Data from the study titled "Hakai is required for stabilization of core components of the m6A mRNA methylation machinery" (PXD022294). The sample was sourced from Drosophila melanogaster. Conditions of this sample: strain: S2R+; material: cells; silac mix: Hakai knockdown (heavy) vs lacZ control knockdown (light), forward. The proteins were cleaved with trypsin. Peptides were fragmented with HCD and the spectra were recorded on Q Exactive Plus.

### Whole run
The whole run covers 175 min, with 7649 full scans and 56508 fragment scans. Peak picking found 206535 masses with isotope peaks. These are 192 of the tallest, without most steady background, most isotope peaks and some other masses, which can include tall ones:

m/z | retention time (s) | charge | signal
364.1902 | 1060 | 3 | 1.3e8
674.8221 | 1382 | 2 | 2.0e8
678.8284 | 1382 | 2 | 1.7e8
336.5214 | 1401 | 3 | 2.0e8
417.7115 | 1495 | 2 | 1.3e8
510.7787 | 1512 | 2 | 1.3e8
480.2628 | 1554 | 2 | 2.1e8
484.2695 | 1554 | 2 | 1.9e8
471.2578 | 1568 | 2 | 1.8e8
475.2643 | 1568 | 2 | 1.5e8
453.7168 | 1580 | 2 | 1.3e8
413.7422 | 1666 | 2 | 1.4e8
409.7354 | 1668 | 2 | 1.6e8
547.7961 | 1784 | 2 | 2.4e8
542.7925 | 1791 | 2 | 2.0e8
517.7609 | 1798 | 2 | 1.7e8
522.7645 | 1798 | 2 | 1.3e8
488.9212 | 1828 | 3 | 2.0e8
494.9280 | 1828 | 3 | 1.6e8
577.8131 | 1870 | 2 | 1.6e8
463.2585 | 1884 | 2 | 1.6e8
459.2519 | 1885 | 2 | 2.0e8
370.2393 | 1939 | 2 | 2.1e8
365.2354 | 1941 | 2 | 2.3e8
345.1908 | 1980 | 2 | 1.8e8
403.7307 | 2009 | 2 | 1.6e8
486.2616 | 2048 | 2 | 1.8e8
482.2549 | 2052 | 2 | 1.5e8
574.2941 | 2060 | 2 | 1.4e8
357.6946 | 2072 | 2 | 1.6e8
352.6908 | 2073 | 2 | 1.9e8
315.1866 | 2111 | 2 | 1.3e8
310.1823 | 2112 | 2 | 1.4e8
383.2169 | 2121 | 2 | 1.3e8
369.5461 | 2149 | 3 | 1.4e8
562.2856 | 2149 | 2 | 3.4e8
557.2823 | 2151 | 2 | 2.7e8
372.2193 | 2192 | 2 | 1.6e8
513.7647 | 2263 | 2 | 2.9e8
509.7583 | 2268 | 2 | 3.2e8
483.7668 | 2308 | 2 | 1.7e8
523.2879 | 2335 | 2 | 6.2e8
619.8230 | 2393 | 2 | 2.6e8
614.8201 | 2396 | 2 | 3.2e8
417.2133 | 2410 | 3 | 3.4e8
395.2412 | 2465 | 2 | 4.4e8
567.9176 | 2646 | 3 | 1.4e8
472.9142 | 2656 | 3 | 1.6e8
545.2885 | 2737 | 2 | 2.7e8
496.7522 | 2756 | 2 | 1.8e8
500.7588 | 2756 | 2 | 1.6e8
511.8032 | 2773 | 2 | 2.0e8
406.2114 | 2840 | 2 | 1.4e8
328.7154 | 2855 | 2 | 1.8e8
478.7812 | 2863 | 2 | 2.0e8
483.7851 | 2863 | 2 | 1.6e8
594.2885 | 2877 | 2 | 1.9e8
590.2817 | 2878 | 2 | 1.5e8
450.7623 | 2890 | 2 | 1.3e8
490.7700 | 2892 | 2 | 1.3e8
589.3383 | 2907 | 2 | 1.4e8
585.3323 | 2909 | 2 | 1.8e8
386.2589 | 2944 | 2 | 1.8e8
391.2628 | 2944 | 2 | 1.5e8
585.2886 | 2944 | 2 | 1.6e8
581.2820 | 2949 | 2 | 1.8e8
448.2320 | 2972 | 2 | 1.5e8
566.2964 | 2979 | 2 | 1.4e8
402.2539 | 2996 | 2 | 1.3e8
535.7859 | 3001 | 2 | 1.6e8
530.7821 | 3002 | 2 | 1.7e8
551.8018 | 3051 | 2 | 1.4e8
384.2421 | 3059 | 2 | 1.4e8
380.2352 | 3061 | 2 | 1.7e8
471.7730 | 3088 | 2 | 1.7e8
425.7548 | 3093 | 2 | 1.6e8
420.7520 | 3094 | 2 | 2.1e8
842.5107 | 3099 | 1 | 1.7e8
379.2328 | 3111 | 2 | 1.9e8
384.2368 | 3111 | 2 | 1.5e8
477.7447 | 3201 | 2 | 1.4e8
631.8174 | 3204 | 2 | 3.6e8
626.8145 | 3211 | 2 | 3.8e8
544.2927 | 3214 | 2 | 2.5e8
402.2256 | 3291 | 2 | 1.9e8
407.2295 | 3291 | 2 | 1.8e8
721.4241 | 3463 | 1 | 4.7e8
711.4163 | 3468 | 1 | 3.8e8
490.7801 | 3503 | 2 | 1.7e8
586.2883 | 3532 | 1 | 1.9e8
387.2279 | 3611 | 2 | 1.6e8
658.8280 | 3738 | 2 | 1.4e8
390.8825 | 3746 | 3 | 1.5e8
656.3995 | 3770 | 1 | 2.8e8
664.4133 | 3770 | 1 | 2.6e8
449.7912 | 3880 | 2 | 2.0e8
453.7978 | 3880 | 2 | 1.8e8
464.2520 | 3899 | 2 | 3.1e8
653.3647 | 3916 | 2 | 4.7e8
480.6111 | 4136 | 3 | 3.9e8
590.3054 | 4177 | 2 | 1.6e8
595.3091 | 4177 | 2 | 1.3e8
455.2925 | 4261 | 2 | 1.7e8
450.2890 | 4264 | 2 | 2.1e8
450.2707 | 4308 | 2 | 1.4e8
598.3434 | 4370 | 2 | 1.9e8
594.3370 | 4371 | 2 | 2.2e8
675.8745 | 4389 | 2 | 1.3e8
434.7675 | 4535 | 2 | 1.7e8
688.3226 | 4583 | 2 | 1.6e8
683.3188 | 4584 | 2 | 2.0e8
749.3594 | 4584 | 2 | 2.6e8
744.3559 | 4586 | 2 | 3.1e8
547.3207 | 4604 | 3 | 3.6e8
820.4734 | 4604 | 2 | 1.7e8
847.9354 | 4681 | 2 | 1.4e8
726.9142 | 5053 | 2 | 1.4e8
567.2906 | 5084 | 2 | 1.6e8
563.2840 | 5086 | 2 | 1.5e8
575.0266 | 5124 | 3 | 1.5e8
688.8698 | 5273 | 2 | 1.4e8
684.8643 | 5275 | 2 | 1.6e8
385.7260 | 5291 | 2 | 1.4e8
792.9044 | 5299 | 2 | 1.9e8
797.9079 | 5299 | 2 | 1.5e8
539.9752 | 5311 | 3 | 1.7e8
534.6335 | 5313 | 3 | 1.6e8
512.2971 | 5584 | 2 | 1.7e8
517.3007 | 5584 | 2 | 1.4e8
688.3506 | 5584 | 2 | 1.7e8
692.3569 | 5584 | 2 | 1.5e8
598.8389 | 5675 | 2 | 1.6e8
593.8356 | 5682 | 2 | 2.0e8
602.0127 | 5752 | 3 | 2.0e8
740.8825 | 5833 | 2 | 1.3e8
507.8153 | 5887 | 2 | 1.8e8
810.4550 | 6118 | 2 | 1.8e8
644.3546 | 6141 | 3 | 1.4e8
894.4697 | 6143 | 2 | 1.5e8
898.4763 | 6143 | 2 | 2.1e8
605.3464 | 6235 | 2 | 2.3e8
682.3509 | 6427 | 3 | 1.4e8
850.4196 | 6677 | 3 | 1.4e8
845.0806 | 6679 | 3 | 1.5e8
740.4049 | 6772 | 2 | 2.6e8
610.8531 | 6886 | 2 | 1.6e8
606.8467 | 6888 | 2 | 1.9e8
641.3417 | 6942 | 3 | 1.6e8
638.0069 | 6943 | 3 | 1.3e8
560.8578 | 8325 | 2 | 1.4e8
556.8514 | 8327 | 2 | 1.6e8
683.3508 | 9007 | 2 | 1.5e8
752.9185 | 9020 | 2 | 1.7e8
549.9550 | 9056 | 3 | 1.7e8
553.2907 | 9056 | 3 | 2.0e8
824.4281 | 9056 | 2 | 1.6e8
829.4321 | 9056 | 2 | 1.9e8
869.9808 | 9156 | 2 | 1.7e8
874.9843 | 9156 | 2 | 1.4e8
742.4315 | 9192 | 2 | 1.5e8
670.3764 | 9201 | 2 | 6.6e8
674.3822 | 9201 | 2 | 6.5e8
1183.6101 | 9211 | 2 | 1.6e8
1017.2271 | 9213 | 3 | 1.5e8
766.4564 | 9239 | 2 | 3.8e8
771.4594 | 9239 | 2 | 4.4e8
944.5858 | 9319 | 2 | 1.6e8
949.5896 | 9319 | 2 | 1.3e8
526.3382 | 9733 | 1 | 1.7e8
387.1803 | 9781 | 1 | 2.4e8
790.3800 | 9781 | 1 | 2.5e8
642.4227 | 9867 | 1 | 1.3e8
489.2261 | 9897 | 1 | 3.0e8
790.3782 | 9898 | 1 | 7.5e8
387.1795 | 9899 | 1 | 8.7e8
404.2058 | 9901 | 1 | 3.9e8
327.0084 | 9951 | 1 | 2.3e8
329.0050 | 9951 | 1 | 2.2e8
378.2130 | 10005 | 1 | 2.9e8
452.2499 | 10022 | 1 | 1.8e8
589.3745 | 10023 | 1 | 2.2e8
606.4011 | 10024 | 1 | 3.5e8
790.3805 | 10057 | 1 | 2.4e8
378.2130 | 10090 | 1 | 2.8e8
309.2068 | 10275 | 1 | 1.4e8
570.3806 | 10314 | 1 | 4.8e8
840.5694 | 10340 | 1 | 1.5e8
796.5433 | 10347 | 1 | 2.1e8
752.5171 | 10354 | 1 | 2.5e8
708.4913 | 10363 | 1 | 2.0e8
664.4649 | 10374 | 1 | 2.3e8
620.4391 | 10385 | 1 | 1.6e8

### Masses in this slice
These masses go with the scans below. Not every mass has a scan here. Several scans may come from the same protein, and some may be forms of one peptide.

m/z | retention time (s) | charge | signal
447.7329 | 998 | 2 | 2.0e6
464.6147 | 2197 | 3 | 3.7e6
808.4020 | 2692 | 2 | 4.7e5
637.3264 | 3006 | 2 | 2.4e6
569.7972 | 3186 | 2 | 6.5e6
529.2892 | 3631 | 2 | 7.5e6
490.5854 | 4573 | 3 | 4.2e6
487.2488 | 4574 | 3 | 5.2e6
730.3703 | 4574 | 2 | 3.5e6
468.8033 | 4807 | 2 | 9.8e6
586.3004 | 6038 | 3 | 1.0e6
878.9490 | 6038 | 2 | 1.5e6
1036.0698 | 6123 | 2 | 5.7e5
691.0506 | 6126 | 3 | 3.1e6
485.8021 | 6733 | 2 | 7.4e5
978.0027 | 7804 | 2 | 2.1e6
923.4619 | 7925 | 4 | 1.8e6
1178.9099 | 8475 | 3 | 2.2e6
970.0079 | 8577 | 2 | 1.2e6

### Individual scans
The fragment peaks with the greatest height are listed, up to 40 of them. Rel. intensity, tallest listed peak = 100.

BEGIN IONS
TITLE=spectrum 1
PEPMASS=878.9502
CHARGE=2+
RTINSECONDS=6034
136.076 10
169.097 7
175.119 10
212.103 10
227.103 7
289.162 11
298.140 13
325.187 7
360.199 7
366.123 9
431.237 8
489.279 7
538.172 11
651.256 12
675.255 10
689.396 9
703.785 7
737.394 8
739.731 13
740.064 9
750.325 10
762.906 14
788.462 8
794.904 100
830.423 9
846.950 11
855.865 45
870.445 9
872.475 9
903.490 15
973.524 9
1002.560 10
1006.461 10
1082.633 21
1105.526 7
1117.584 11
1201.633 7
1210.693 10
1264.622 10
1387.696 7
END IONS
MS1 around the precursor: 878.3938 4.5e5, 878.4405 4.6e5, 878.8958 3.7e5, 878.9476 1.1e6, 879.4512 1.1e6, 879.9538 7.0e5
Proposed peptides:
* PAPNLM(ox)DVDVTVQSVR (confidence 0.99)
From: U4/U6 small nuclear ribonucleoprotein Prp31 (Prp31, Q9VUM1)
Peak identities:
  175.12 y1+ +R
  489.28 y4+ +QSV
  689.40 y6+ +TV
  788.46 y7+ +V
  903.49 y8+ +D
  1002.56 y9+ +V
  1117.58 y10+ +D
  1264.62 y11+ +M(ox)
  794.90 y14++ +PNL
  830.42 y15++ +A
  169.10 b2+ +PA
  762.91 y14-CH4SO++
  846.95 precursor-CH4SO++
  325.19 int(PNL)

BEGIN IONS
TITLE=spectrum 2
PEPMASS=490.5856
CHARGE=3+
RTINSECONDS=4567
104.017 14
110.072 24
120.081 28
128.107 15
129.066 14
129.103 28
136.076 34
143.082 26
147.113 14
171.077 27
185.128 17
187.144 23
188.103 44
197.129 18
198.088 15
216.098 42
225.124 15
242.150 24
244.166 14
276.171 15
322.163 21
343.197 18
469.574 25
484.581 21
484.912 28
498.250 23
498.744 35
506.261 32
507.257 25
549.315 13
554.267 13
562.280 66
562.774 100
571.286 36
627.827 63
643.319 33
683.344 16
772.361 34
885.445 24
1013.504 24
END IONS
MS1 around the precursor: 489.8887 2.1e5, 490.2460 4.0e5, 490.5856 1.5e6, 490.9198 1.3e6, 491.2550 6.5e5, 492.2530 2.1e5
Proposed peptides:
* NTLQQIEHYASR(+10) (confidence 0.99)
From: U4/U6 small nuclear ribonucleoprotein Prp31 (Prp31, Q9VUM1)
Peak identities:
  185.13 y1+ +R(+10)
  343.20 y3+ +AS
  506.26 y4+ +Y
  643.32 y5+ +H
  322.16 y5++
  772.36 y6+ +E
  885.45 y7+ +I
  1013.50 y8+ +Q
  507.26 y8++
  571.29 y9++ +Q
  627.83 y10++ +L
  216.10 b2+ +NT
  498.25 y8-H2O++
  498.74 y8-NH3++
  562.28 y9-H2O++
  562.77 y9-NH3++
  198.09 b2-H2O+
  188.10 a2+
  484.58 precursor-H2O+++
  484.91 precursor-NH3+++
  242.15 int(LQ)
  110.07 immonium H
  136.08 immonium Y

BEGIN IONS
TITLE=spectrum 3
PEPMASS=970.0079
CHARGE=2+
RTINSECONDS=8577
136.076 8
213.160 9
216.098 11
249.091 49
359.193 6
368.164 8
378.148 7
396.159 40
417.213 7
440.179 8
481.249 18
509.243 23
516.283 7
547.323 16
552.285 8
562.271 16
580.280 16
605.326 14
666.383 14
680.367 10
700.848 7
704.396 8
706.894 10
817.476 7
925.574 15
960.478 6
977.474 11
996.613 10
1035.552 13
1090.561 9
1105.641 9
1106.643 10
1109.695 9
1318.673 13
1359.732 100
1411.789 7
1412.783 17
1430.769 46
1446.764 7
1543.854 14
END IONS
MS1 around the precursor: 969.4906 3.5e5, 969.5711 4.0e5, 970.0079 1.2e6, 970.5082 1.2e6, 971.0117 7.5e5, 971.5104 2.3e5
Proposed peptides:
* M(ox)TFIAPNLSMIVGASTAAK (confidence 0.90)
From: U4/U6 small nuclear ribonucleoprotein Prp31 (Prp31, Q9VUM1)
Peak identities:
  605.33 y7+
  704.40 y8+ +V
  817.48 y9+ +I
  1035.55 y11+ +SM
  1359.73 y14+ +PNL
  680.37 y14++
  1430.77 y15+ +A
  1543.85 y16+ +I
  249.09 b2+ +M(ox)T
  396.16 b3+ +F
  509.24 b4+ +I
  580.28 b5+ +A
  378.15 b3-H2O+
  516.28 b5-CH4SO+
  562.27 b5-H2O+
  368.16 a3+
  481.25 a4+
  552.29 a5+
  213.16 int(IV)
  216.10 int(GAS)

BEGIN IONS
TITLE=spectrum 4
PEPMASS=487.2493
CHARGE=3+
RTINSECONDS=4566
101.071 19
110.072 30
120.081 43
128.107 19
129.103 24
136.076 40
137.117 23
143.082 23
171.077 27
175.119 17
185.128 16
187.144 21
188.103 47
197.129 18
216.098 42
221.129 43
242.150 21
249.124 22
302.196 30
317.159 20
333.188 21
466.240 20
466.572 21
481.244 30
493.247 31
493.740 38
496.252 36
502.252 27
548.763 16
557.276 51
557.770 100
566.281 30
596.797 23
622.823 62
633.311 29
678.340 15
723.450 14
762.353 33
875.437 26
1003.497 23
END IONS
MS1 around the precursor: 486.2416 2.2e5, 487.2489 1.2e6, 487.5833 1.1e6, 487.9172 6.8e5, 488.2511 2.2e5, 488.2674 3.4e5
Compared with scan 2, the neutral mass is about 10.01 Da lighter. Recurring here: scan 2's b2+. Shifted by that mass, divided by the ion's charge: that scan's y1+ to 175.12, y3+ to 333.19, y4+ to 496.25, y5+ to 633.31, y5++ to 317.16.
Proposed peptides:
* NTLQQIEHYASR (confidence 0.99)
From: U4/U6 small nuclear ribonucleoprotein Prp31 (Prp31, Q9VUM1)
Peak identities:
  175.12 y1+ +R
  333.19 y3+ +AS
  496.25 y4+ +Y
  633.31 y5+ +H
  317.16 y5++
  762.35 y6+ +E
  875.44 y7+ +I
  1003.50 y8+ +Q
  502.25 y8++
  566.28 y9++ +Q
  622.82 y10++ +L
  216.10 b2+ +NT
  493.25 y8-H2O++
  493.74 y8-NH3++
  557.28 y9-H2O++
  557.77 y9-NH3++
  188.10 a2+
  481.24 precursor-H2O+++
  242.15 int(LQ)
  101.07 immonium Q
  110.07 immonium H
  136.08 immonium Y

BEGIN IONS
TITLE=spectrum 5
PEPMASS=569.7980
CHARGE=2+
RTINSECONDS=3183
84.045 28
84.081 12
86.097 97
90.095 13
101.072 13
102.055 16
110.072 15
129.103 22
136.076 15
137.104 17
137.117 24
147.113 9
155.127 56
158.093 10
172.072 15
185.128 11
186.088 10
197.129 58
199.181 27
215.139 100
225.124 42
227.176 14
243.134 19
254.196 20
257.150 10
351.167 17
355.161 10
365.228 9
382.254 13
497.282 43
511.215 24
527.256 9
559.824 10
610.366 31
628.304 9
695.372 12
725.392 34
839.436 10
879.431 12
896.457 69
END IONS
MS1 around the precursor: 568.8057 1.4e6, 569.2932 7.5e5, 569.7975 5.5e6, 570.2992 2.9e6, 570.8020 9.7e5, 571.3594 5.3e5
Proposed peptides:
* ELGNDLDQVK(+8) (confidence 0.99)
From: U4/U6 small nuclear ribonucleoprotein Prp31 (Prp31, Q9VUM1)
Peak identities:
  155.13 y1+ +K(+8)
  254.20 y2+ +V
  382.25 y3+ +Q
  497.28 y4+ +D
  610.37 y5+ +L
  725.39 y6+ +D
  839.44 y7+ +N
  896.46 y8+ +G
  243.13 b2+ +EL
  137.12 y1-H2O+
  365.23 y3-NH3+
  879.43 y8-NH3+
  225.12 b2-H2O+
  511.22 b5-H2O+
  102.06 a1+
  215.14 a2+
  172.07 int(GN)
  84.05 immonium E-H2O
  86.10 immonium L/I
  101.07 immonium Q

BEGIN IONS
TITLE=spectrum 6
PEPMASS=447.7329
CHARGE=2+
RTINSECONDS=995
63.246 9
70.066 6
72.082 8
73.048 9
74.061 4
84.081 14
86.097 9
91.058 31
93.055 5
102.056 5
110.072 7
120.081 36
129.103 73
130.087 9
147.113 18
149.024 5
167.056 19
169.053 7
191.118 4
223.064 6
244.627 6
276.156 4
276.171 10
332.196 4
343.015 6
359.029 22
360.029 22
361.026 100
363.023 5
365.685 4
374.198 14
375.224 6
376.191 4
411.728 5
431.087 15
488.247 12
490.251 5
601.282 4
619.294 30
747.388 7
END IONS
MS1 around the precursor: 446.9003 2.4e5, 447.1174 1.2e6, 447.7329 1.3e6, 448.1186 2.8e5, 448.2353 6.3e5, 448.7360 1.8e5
Proposed peptides:
* FKEDVEK (confidence 0.99)
From: U4/U6 small nuclear ribonucleoprotein Prp31 (Prp31, Q9VUM1)
Peak identities:
  147.11 y1+ +K
  276.16 y2+ +E
  375.22 y3+ +V
  490.25 y4+ +D
  619.29 y5+ +E
  747.39 y6+ +K
  374.20 y6++
  276.17 b2+ +FK
  129.10 y1-H2O+
  130.09 y1-NH3+
  601.28 y5-H2O+
  365.69 y6-NH3++
  72.08 immonium V
  84.08 immonium K-NH3
  102.06 immonium E
  120.08 immonium F

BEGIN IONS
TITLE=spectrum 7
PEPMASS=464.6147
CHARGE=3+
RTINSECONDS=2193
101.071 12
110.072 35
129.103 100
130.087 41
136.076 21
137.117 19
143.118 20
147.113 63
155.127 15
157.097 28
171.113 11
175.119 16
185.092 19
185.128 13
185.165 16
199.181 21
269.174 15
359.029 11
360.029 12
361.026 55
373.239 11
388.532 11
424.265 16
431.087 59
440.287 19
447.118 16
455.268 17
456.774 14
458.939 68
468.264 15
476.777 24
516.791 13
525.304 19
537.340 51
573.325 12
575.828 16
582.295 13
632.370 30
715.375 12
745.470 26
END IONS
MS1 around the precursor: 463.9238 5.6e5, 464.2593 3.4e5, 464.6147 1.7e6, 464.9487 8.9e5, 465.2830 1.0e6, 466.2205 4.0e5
Proposed peptides:
* KLDKLQEPPPVK (confidence 0.99)
From: U4/U6 small nuclear ribonucleoprotein Prp31 (Prp31, Q9VUM1)
Peak identities:
  147.11 y1+ +K
  440.29 y4+ +PPV
  537.34 y5+ +P
  269.17 y5++
  575.83 y10++
  632.37 y11++ +L
  476.78 b8++
  525.30 b9++ +P
  129.10 y1-H2O+
  130.09 y1-NH3+
  468.26 b8-NH3++
  516.79 b9-NH3++
  458.94 precursor-NH3+++
  101.07 immonium Q

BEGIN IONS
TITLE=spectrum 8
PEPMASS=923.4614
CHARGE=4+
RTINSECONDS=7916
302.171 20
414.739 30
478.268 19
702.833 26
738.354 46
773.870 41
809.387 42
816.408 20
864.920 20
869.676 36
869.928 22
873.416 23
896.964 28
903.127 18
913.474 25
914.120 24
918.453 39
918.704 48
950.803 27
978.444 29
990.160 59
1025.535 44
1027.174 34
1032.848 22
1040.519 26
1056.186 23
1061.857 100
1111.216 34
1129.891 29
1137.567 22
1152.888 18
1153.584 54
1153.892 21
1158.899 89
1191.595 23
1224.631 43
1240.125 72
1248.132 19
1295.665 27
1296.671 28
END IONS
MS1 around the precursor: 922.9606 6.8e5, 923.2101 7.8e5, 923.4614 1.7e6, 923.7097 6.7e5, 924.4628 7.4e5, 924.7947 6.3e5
Proposed peptides:
* TLSGFSQTQM(ox)LPHTGYVYYSQIVQDTAPDLRR at M+2 (confidence 0.90)
From: U4/U6 small nuclear ribonucleoprotein Prp31 (Prp31, Q9VUM1)
Peak identities:
  414.74 y7++
  1191.60 y20++
  1240.13 y21++ +P
  1296.67 y22++ +L
  990.16 y25+++ +TQM(ox)
  1032.85 y26+++ +Q
  1061.86 y27+++ +S
  1129.89 y29+++ +GF
  1158.90 y30+++ +S
  302.17 b3+ +TLS
  918.45 precursor-H2O++++
  918.70 precursor-NH3++++

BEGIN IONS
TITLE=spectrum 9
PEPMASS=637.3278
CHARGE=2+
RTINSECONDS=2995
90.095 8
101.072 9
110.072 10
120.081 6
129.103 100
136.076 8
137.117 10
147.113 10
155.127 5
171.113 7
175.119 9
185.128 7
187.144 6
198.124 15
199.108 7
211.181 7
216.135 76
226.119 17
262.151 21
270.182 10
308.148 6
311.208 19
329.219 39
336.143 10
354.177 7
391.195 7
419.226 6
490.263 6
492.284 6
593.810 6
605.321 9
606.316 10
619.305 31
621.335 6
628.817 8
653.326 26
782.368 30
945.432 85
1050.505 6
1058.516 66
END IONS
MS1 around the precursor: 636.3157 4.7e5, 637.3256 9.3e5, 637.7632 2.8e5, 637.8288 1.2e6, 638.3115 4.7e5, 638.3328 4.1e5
Proposed peptides:
* SKIYEYVESR (confidence 0.99)
From: U4/U6 small nuclear ribonucleoprotein Prp31 (Prp31, Q9VUM1)
Peak identities:
  175.12 y1+ +R
  262.15 y2+ +S
  391.20 y3+ +E
  490.26 y4+ +V
  653.33 y5+ +Y
  782.37 y6+ +E
  945.43 y7+ +Y
  1058.52 y8+ +I
  593.81 y9++ +K
  216.14 b2+ +SK
  329.22 b3+ +I
  492.28 b4+ +Y
  198.12 b2-H2O+
  199.11 b2-NH3+
  311.21 b3-H2O+
  628.82 precursor-NH3++
  136.08 immonium Y

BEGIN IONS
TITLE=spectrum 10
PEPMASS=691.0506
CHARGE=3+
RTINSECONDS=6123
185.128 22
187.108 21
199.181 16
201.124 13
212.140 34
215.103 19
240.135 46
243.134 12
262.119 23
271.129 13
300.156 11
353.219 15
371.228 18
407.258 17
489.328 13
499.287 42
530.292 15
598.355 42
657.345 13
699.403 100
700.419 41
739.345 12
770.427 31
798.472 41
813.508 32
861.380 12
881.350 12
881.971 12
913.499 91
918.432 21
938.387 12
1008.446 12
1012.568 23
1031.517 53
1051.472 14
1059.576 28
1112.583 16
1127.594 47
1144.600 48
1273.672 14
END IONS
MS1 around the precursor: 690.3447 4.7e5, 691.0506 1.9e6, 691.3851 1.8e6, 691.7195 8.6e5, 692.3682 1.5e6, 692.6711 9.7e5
Proposed peptides:
* LAK(+8)PAPNLMDVDVTVQSVR(+10) (confidence 0.99)
From: U4/U6 small nuclear ribonucleoprotein Prp31 (Prp31, Q9VUM1)
Peak identities:
  371.23 y3+ +SVR(+10)
  499.29 y4+ +Q
  598.36 y5+ +V
  699.40 y6+ +T
  798.47 y7+ +V
  913.50 y8+ +D
  1012.57 y9+ +V
  1127.59 y10+ +D
  185.13 b2+ +LA
  489.33 b5+ +K(+8)PA
  700.42 b7+ +PN
  813.51 b8+ +L
  407.26 b8++
  1059.58 b10+ +MD
  530.29 b10++
  1273.67 b12+ +VD
  353.22 y3-H2O+
  187.11 int(SV)
  201.12 int(VT)
  215.10 int(DV)

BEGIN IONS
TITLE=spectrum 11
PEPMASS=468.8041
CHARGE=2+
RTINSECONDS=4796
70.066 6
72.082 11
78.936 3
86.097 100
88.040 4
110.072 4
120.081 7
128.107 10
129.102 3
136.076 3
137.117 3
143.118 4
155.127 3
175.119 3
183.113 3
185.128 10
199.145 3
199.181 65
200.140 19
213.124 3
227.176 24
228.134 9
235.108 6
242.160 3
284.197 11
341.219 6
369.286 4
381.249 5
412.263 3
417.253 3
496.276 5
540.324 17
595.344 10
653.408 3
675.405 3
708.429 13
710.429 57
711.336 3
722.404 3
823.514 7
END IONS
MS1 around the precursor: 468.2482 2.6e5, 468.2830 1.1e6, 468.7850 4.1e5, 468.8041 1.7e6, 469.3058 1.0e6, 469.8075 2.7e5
Proposed peptides:
* LLGIAGGLSK(+8) (confidence 0.99)
From: U4/U6 small nuclear ribonucleoprotein Prp31 (Prp31, Q9VUM1)
Peak identities:
  155.13 y1+ +K(+8)
  242.16 y2+ +S
  412.26 y4+ +GL
  540.32 y6+ +AG
  653.41 y7+ +I
  710.43 y8+ +G
  823.51 y9+ +L
  227.18 b2+ +LL
  284.20 b3+ +G
  137.12 y1-H2O+
  199.18 a2+
  185.13 int(IA)
  228.13 int(GGL)
  86.10 immonium L/I

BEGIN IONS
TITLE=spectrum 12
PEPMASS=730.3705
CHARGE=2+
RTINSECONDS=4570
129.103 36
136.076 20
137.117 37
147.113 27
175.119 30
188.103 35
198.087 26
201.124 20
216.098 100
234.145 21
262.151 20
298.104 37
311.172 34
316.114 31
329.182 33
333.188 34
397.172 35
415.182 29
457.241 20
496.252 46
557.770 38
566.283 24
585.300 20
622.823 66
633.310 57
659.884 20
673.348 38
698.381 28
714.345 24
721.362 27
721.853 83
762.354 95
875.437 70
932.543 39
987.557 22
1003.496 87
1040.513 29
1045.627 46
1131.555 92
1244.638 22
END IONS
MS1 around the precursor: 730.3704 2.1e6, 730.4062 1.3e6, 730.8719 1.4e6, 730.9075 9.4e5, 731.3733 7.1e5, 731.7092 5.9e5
Same neutral mass as scan 4, at another charge and at about the same time. Shared peaks include that scan's y3+, y4+, y5+, y6+, y7+, y8+, y9++ and y10++.
Proposed peptides:
* NTLQQIEHYASR (confidence 0.99)
From: U4/U6 small nuclear ribonucleoprotein Prp31 (Prp31, Q9VUM1)
Peak identities:
  175.12 y1+ +R
  262.15 y2+ +S
  333.19 y3+ +A
  496.25 y4+ +Y
  633.31 y5+ +H
  762.35 y6+ +E
  875.44 y7+ +I
  1003.50 y8+ +Q
  1131.56 y9+ +Q
  566.28 y9++
  1244.64 y10+ +L
  622.82 y10++
  673.35 y11++ +T
  216.10 b2+ +NT
  329.18 b3+ +L
  457.24 b4+ +Q
  585.30 b5+ +Q
  698.38 b6+ +I
  557.77 y9-NH3++
  198.09 b2-H2O+
  311.17 b3-H2O+
  188.10 a2+
  721.36 precursor-H2O++
  721.85 precursor-NH3++
  136.08 immonium Y

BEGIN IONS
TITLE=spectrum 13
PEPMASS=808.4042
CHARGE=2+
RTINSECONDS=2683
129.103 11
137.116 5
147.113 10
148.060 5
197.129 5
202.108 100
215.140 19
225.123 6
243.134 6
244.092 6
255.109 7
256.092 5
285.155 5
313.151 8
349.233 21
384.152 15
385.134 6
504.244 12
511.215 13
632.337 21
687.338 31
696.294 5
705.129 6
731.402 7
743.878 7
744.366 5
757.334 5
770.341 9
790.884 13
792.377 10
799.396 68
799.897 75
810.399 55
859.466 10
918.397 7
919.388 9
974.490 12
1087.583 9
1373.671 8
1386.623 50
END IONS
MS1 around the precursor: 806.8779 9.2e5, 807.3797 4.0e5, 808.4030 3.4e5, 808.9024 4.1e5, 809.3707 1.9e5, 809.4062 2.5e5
Relative to scan 5, this peptide measures about 477.21 Da heavier. Recurring here: that scan's b2+. Moved by the same mass: that scan's y1+ to 632.34 (y5+ here), y2+ to 731.40 (y6+ here), y3+ to 859.47 (y7+ here), y4+ to 974.49 (y8+ here), y5+ to 1087.58 (y9+ here).
Proposed peptides:
* ELGNDLDQVKNNEK (confidence 0.99)
From: U4/U6 small nuclear ribonucleoprotein Prp31 (Prp31, Q9VUM1)
Peak identities:
  147.11 y1+ +K
  504.24 y4+ +NNE
  632.34 y5+ +K
  731.40 y6+ +V
  859.47 y7+ +Q
  974.49 y8+ +D
  1087.58 y9+ +L
  1373.67 y12+ +GND
  687.34 y12++
  743.88 y13++ +L
  243.13 b2+ +EL
  757.33 b7+
  129.10 y1-H2O+
  225.12 b2-H2O+
  511.22 b5-H2O+
  215.14 a2+
  799.40 precursor-H2O++
  799.90 precursor-NH3++
  244.09 int(DQ)
  285.16 int(LGN)

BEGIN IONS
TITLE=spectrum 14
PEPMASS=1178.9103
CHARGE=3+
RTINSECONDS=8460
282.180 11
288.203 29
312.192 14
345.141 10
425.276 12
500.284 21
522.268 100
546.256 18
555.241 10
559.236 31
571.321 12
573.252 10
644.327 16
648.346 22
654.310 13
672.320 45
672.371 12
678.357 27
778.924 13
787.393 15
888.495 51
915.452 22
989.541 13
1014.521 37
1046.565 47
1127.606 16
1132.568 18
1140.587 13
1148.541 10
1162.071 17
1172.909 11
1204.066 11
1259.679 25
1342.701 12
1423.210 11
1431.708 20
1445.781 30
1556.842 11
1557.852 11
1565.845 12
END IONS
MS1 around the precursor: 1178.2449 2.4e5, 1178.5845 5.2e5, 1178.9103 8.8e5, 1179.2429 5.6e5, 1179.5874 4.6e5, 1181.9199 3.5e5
Proposed peptides:
* TLSGFSQTQM(ox)LPHTGYVYYSQIVQDTAPDLR at M+2 (confidence 0.80)
From: U4/U6 small nuclear ribonucleoprotein Prp31 (Prp31, Q9VUM1), if the peptide is right
Peak identities:
  288.20 y2+ +LR
  500.28 y4+ +PD
  571.32 y5+ +A
  672.37 y6+ +T
  787.39 y7+ +D
  915.45 y8+ +Q
  1014.52 y9+ +V
  1127.61 y10+ +I
  1342.70 y12+ +SQ
  1162.07 y20++
  345.14 int(QDT)

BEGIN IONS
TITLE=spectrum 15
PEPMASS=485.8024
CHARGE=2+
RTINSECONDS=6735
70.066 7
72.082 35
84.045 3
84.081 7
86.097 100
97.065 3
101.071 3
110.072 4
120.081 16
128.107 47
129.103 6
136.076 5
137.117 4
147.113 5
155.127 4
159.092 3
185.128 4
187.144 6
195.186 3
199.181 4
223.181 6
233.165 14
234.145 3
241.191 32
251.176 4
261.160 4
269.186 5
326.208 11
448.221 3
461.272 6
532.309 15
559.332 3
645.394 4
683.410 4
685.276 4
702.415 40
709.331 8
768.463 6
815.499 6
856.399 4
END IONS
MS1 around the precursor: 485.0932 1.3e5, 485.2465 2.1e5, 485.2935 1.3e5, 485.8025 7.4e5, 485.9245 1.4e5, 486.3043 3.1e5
Proposed peptides:
* (ac)-LLGIAGGLSK (confidence 0.85)
From: U4/U6 small nuclear ribonucleoprotein Prp31 (Prp31, Q9VUM1)
Peak identities:
  147.11 y1+ +K
  234.15 y2+ +S
  461.27 y5+ +GGL
  532.31 y6+ +A
  645.39 y7+ +I
  702.42 y8+ +G
  815.50 y9+ +L
  269.19 b2+ +(ac)-LL
  326.21 b3+ +G
  129.10 y1-H2O+
  251.18 b2-H2O+
  128.11 a1+
  241.19 a2+
  185.13 int(IA)
  84.08 immonium K-NH3
  86.10 immonium L/I

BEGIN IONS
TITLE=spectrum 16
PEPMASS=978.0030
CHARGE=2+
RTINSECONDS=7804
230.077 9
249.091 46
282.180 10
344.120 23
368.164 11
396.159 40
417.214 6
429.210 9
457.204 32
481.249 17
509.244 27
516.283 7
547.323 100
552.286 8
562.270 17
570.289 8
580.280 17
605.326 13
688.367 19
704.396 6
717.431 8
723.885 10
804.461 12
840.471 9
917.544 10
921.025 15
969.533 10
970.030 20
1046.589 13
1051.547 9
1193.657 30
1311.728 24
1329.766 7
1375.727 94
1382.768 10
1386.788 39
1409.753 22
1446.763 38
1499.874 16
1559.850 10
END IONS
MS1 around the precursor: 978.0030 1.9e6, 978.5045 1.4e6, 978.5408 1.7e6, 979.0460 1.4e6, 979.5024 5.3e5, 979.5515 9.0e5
Against scan 3, the neutral mass is about 15.99 Da heavier. Recurring here: scan 3's b2+, b3+, b4+, b5+, y7+ and y8+. Moved by the same mass, divided by the ion's charge: scan 3's y11+ to 1051.55, y14+ to 1375.73, y14++ to 688.37, y15+ to 1446.76, y16+ to 1559.85.
Proposed peptides:
* M(ox)TFIAPNLSM(ox)IVGASTAAK (confidence 0.90)
From: U4/U6 small nuclear ribonucleoprotein Prp31 (Prp31, Q9VUM1)
Peak identities:
  605.33 y7+
  704.40 y8+ +V
  1051.55 y11+ +SM(ox)I
  1375.73 y14+ +PNL
  688.37 y14++
  1446.76 y15+ +A
  723.89 y15++
  1559.85 y16+ +I
  249.09 b2+ +M(ox)T
  396.16 b3+ +F
  509.24 b4+ +I
  580.28 b5+ +A
  1311.73 y14-CH4SO+
  1382.77 y15-CH4SO+
  516.28 b5-CH4SO+
  562.27 b5-H2O+
  368.16 a3+
  481.25 a4+
  552.29 a5+
  282.18 int(IAP)
  417.21 int(M(ox)IVG)

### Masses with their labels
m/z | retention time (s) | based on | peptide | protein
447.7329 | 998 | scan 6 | FKEDVEK | Prp31
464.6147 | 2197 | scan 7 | KLDKLQEPPPVK | Prp31
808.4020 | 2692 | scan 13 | ELGNDLDQVKNNEK | Prp31
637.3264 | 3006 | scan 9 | SKIYEYVESR | Prp31
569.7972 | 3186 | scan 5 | ELGNDLDQVK(+8) | Prp31
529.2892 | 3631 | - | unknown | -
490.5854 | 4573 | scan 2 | NTLQQIEHYASR(+10) | Prp31
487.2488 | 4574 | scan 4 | NTLQQIEHYASR | Prp31
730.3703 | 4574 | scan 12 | NTLQQIEHYASR | Prp31
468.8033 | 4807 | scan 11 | LLGIAGGLSK(+8) | Prp31
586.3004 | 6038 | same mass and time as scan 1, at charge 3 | PAPNLM(ox)DVDVTVQSVR | Prp31
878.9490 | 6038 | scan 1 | PAPNLM(ox)DVDVTVQSVR | Prp31
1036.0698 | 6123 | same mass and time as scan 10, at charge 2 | LAK(+8)PAPNLMDVDVTVQSVR(+10) | Prp31
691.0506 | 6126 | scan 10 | LAK(+8)PAPNLMDVDVTVQSVR(+10) | Prp31
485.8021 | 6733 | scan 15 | (ac)-LLGIAGGLSK | Prp31
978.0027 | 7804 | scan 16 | M(ox)TFIAPNLSM(ox)IVGASTAAK | Prp31
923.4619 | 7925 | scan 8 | TLSGFSQTQM(ox)LPHTGYVYYSQIVQDTAPDLRR at M+2 | Prp31
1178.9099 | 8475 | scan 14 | TLSGFSQTQM(ox)LPHTGYVYYSQIVQDTAPDLR at M+2 (uncertain) | Prp31, if the peptide is right
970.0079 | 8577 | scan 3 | M(ox)TFIAPNLSMIVGASTAAK | Prp31

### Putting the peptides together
- Scans 1, 2, 3, 4, 5, 6, 7, 8, 9, 10, 11, 12, 13, 15 and 16: 11 peptides of U4/U6 small nuclear ribonucleoprotein Prp31 (Prp31, Q9VUM1). These scans cover residues 39-57, 70-81, 149-162, 210-248, 266-297 and 328-346 of its 501 residues. Scan 14 may belong here too.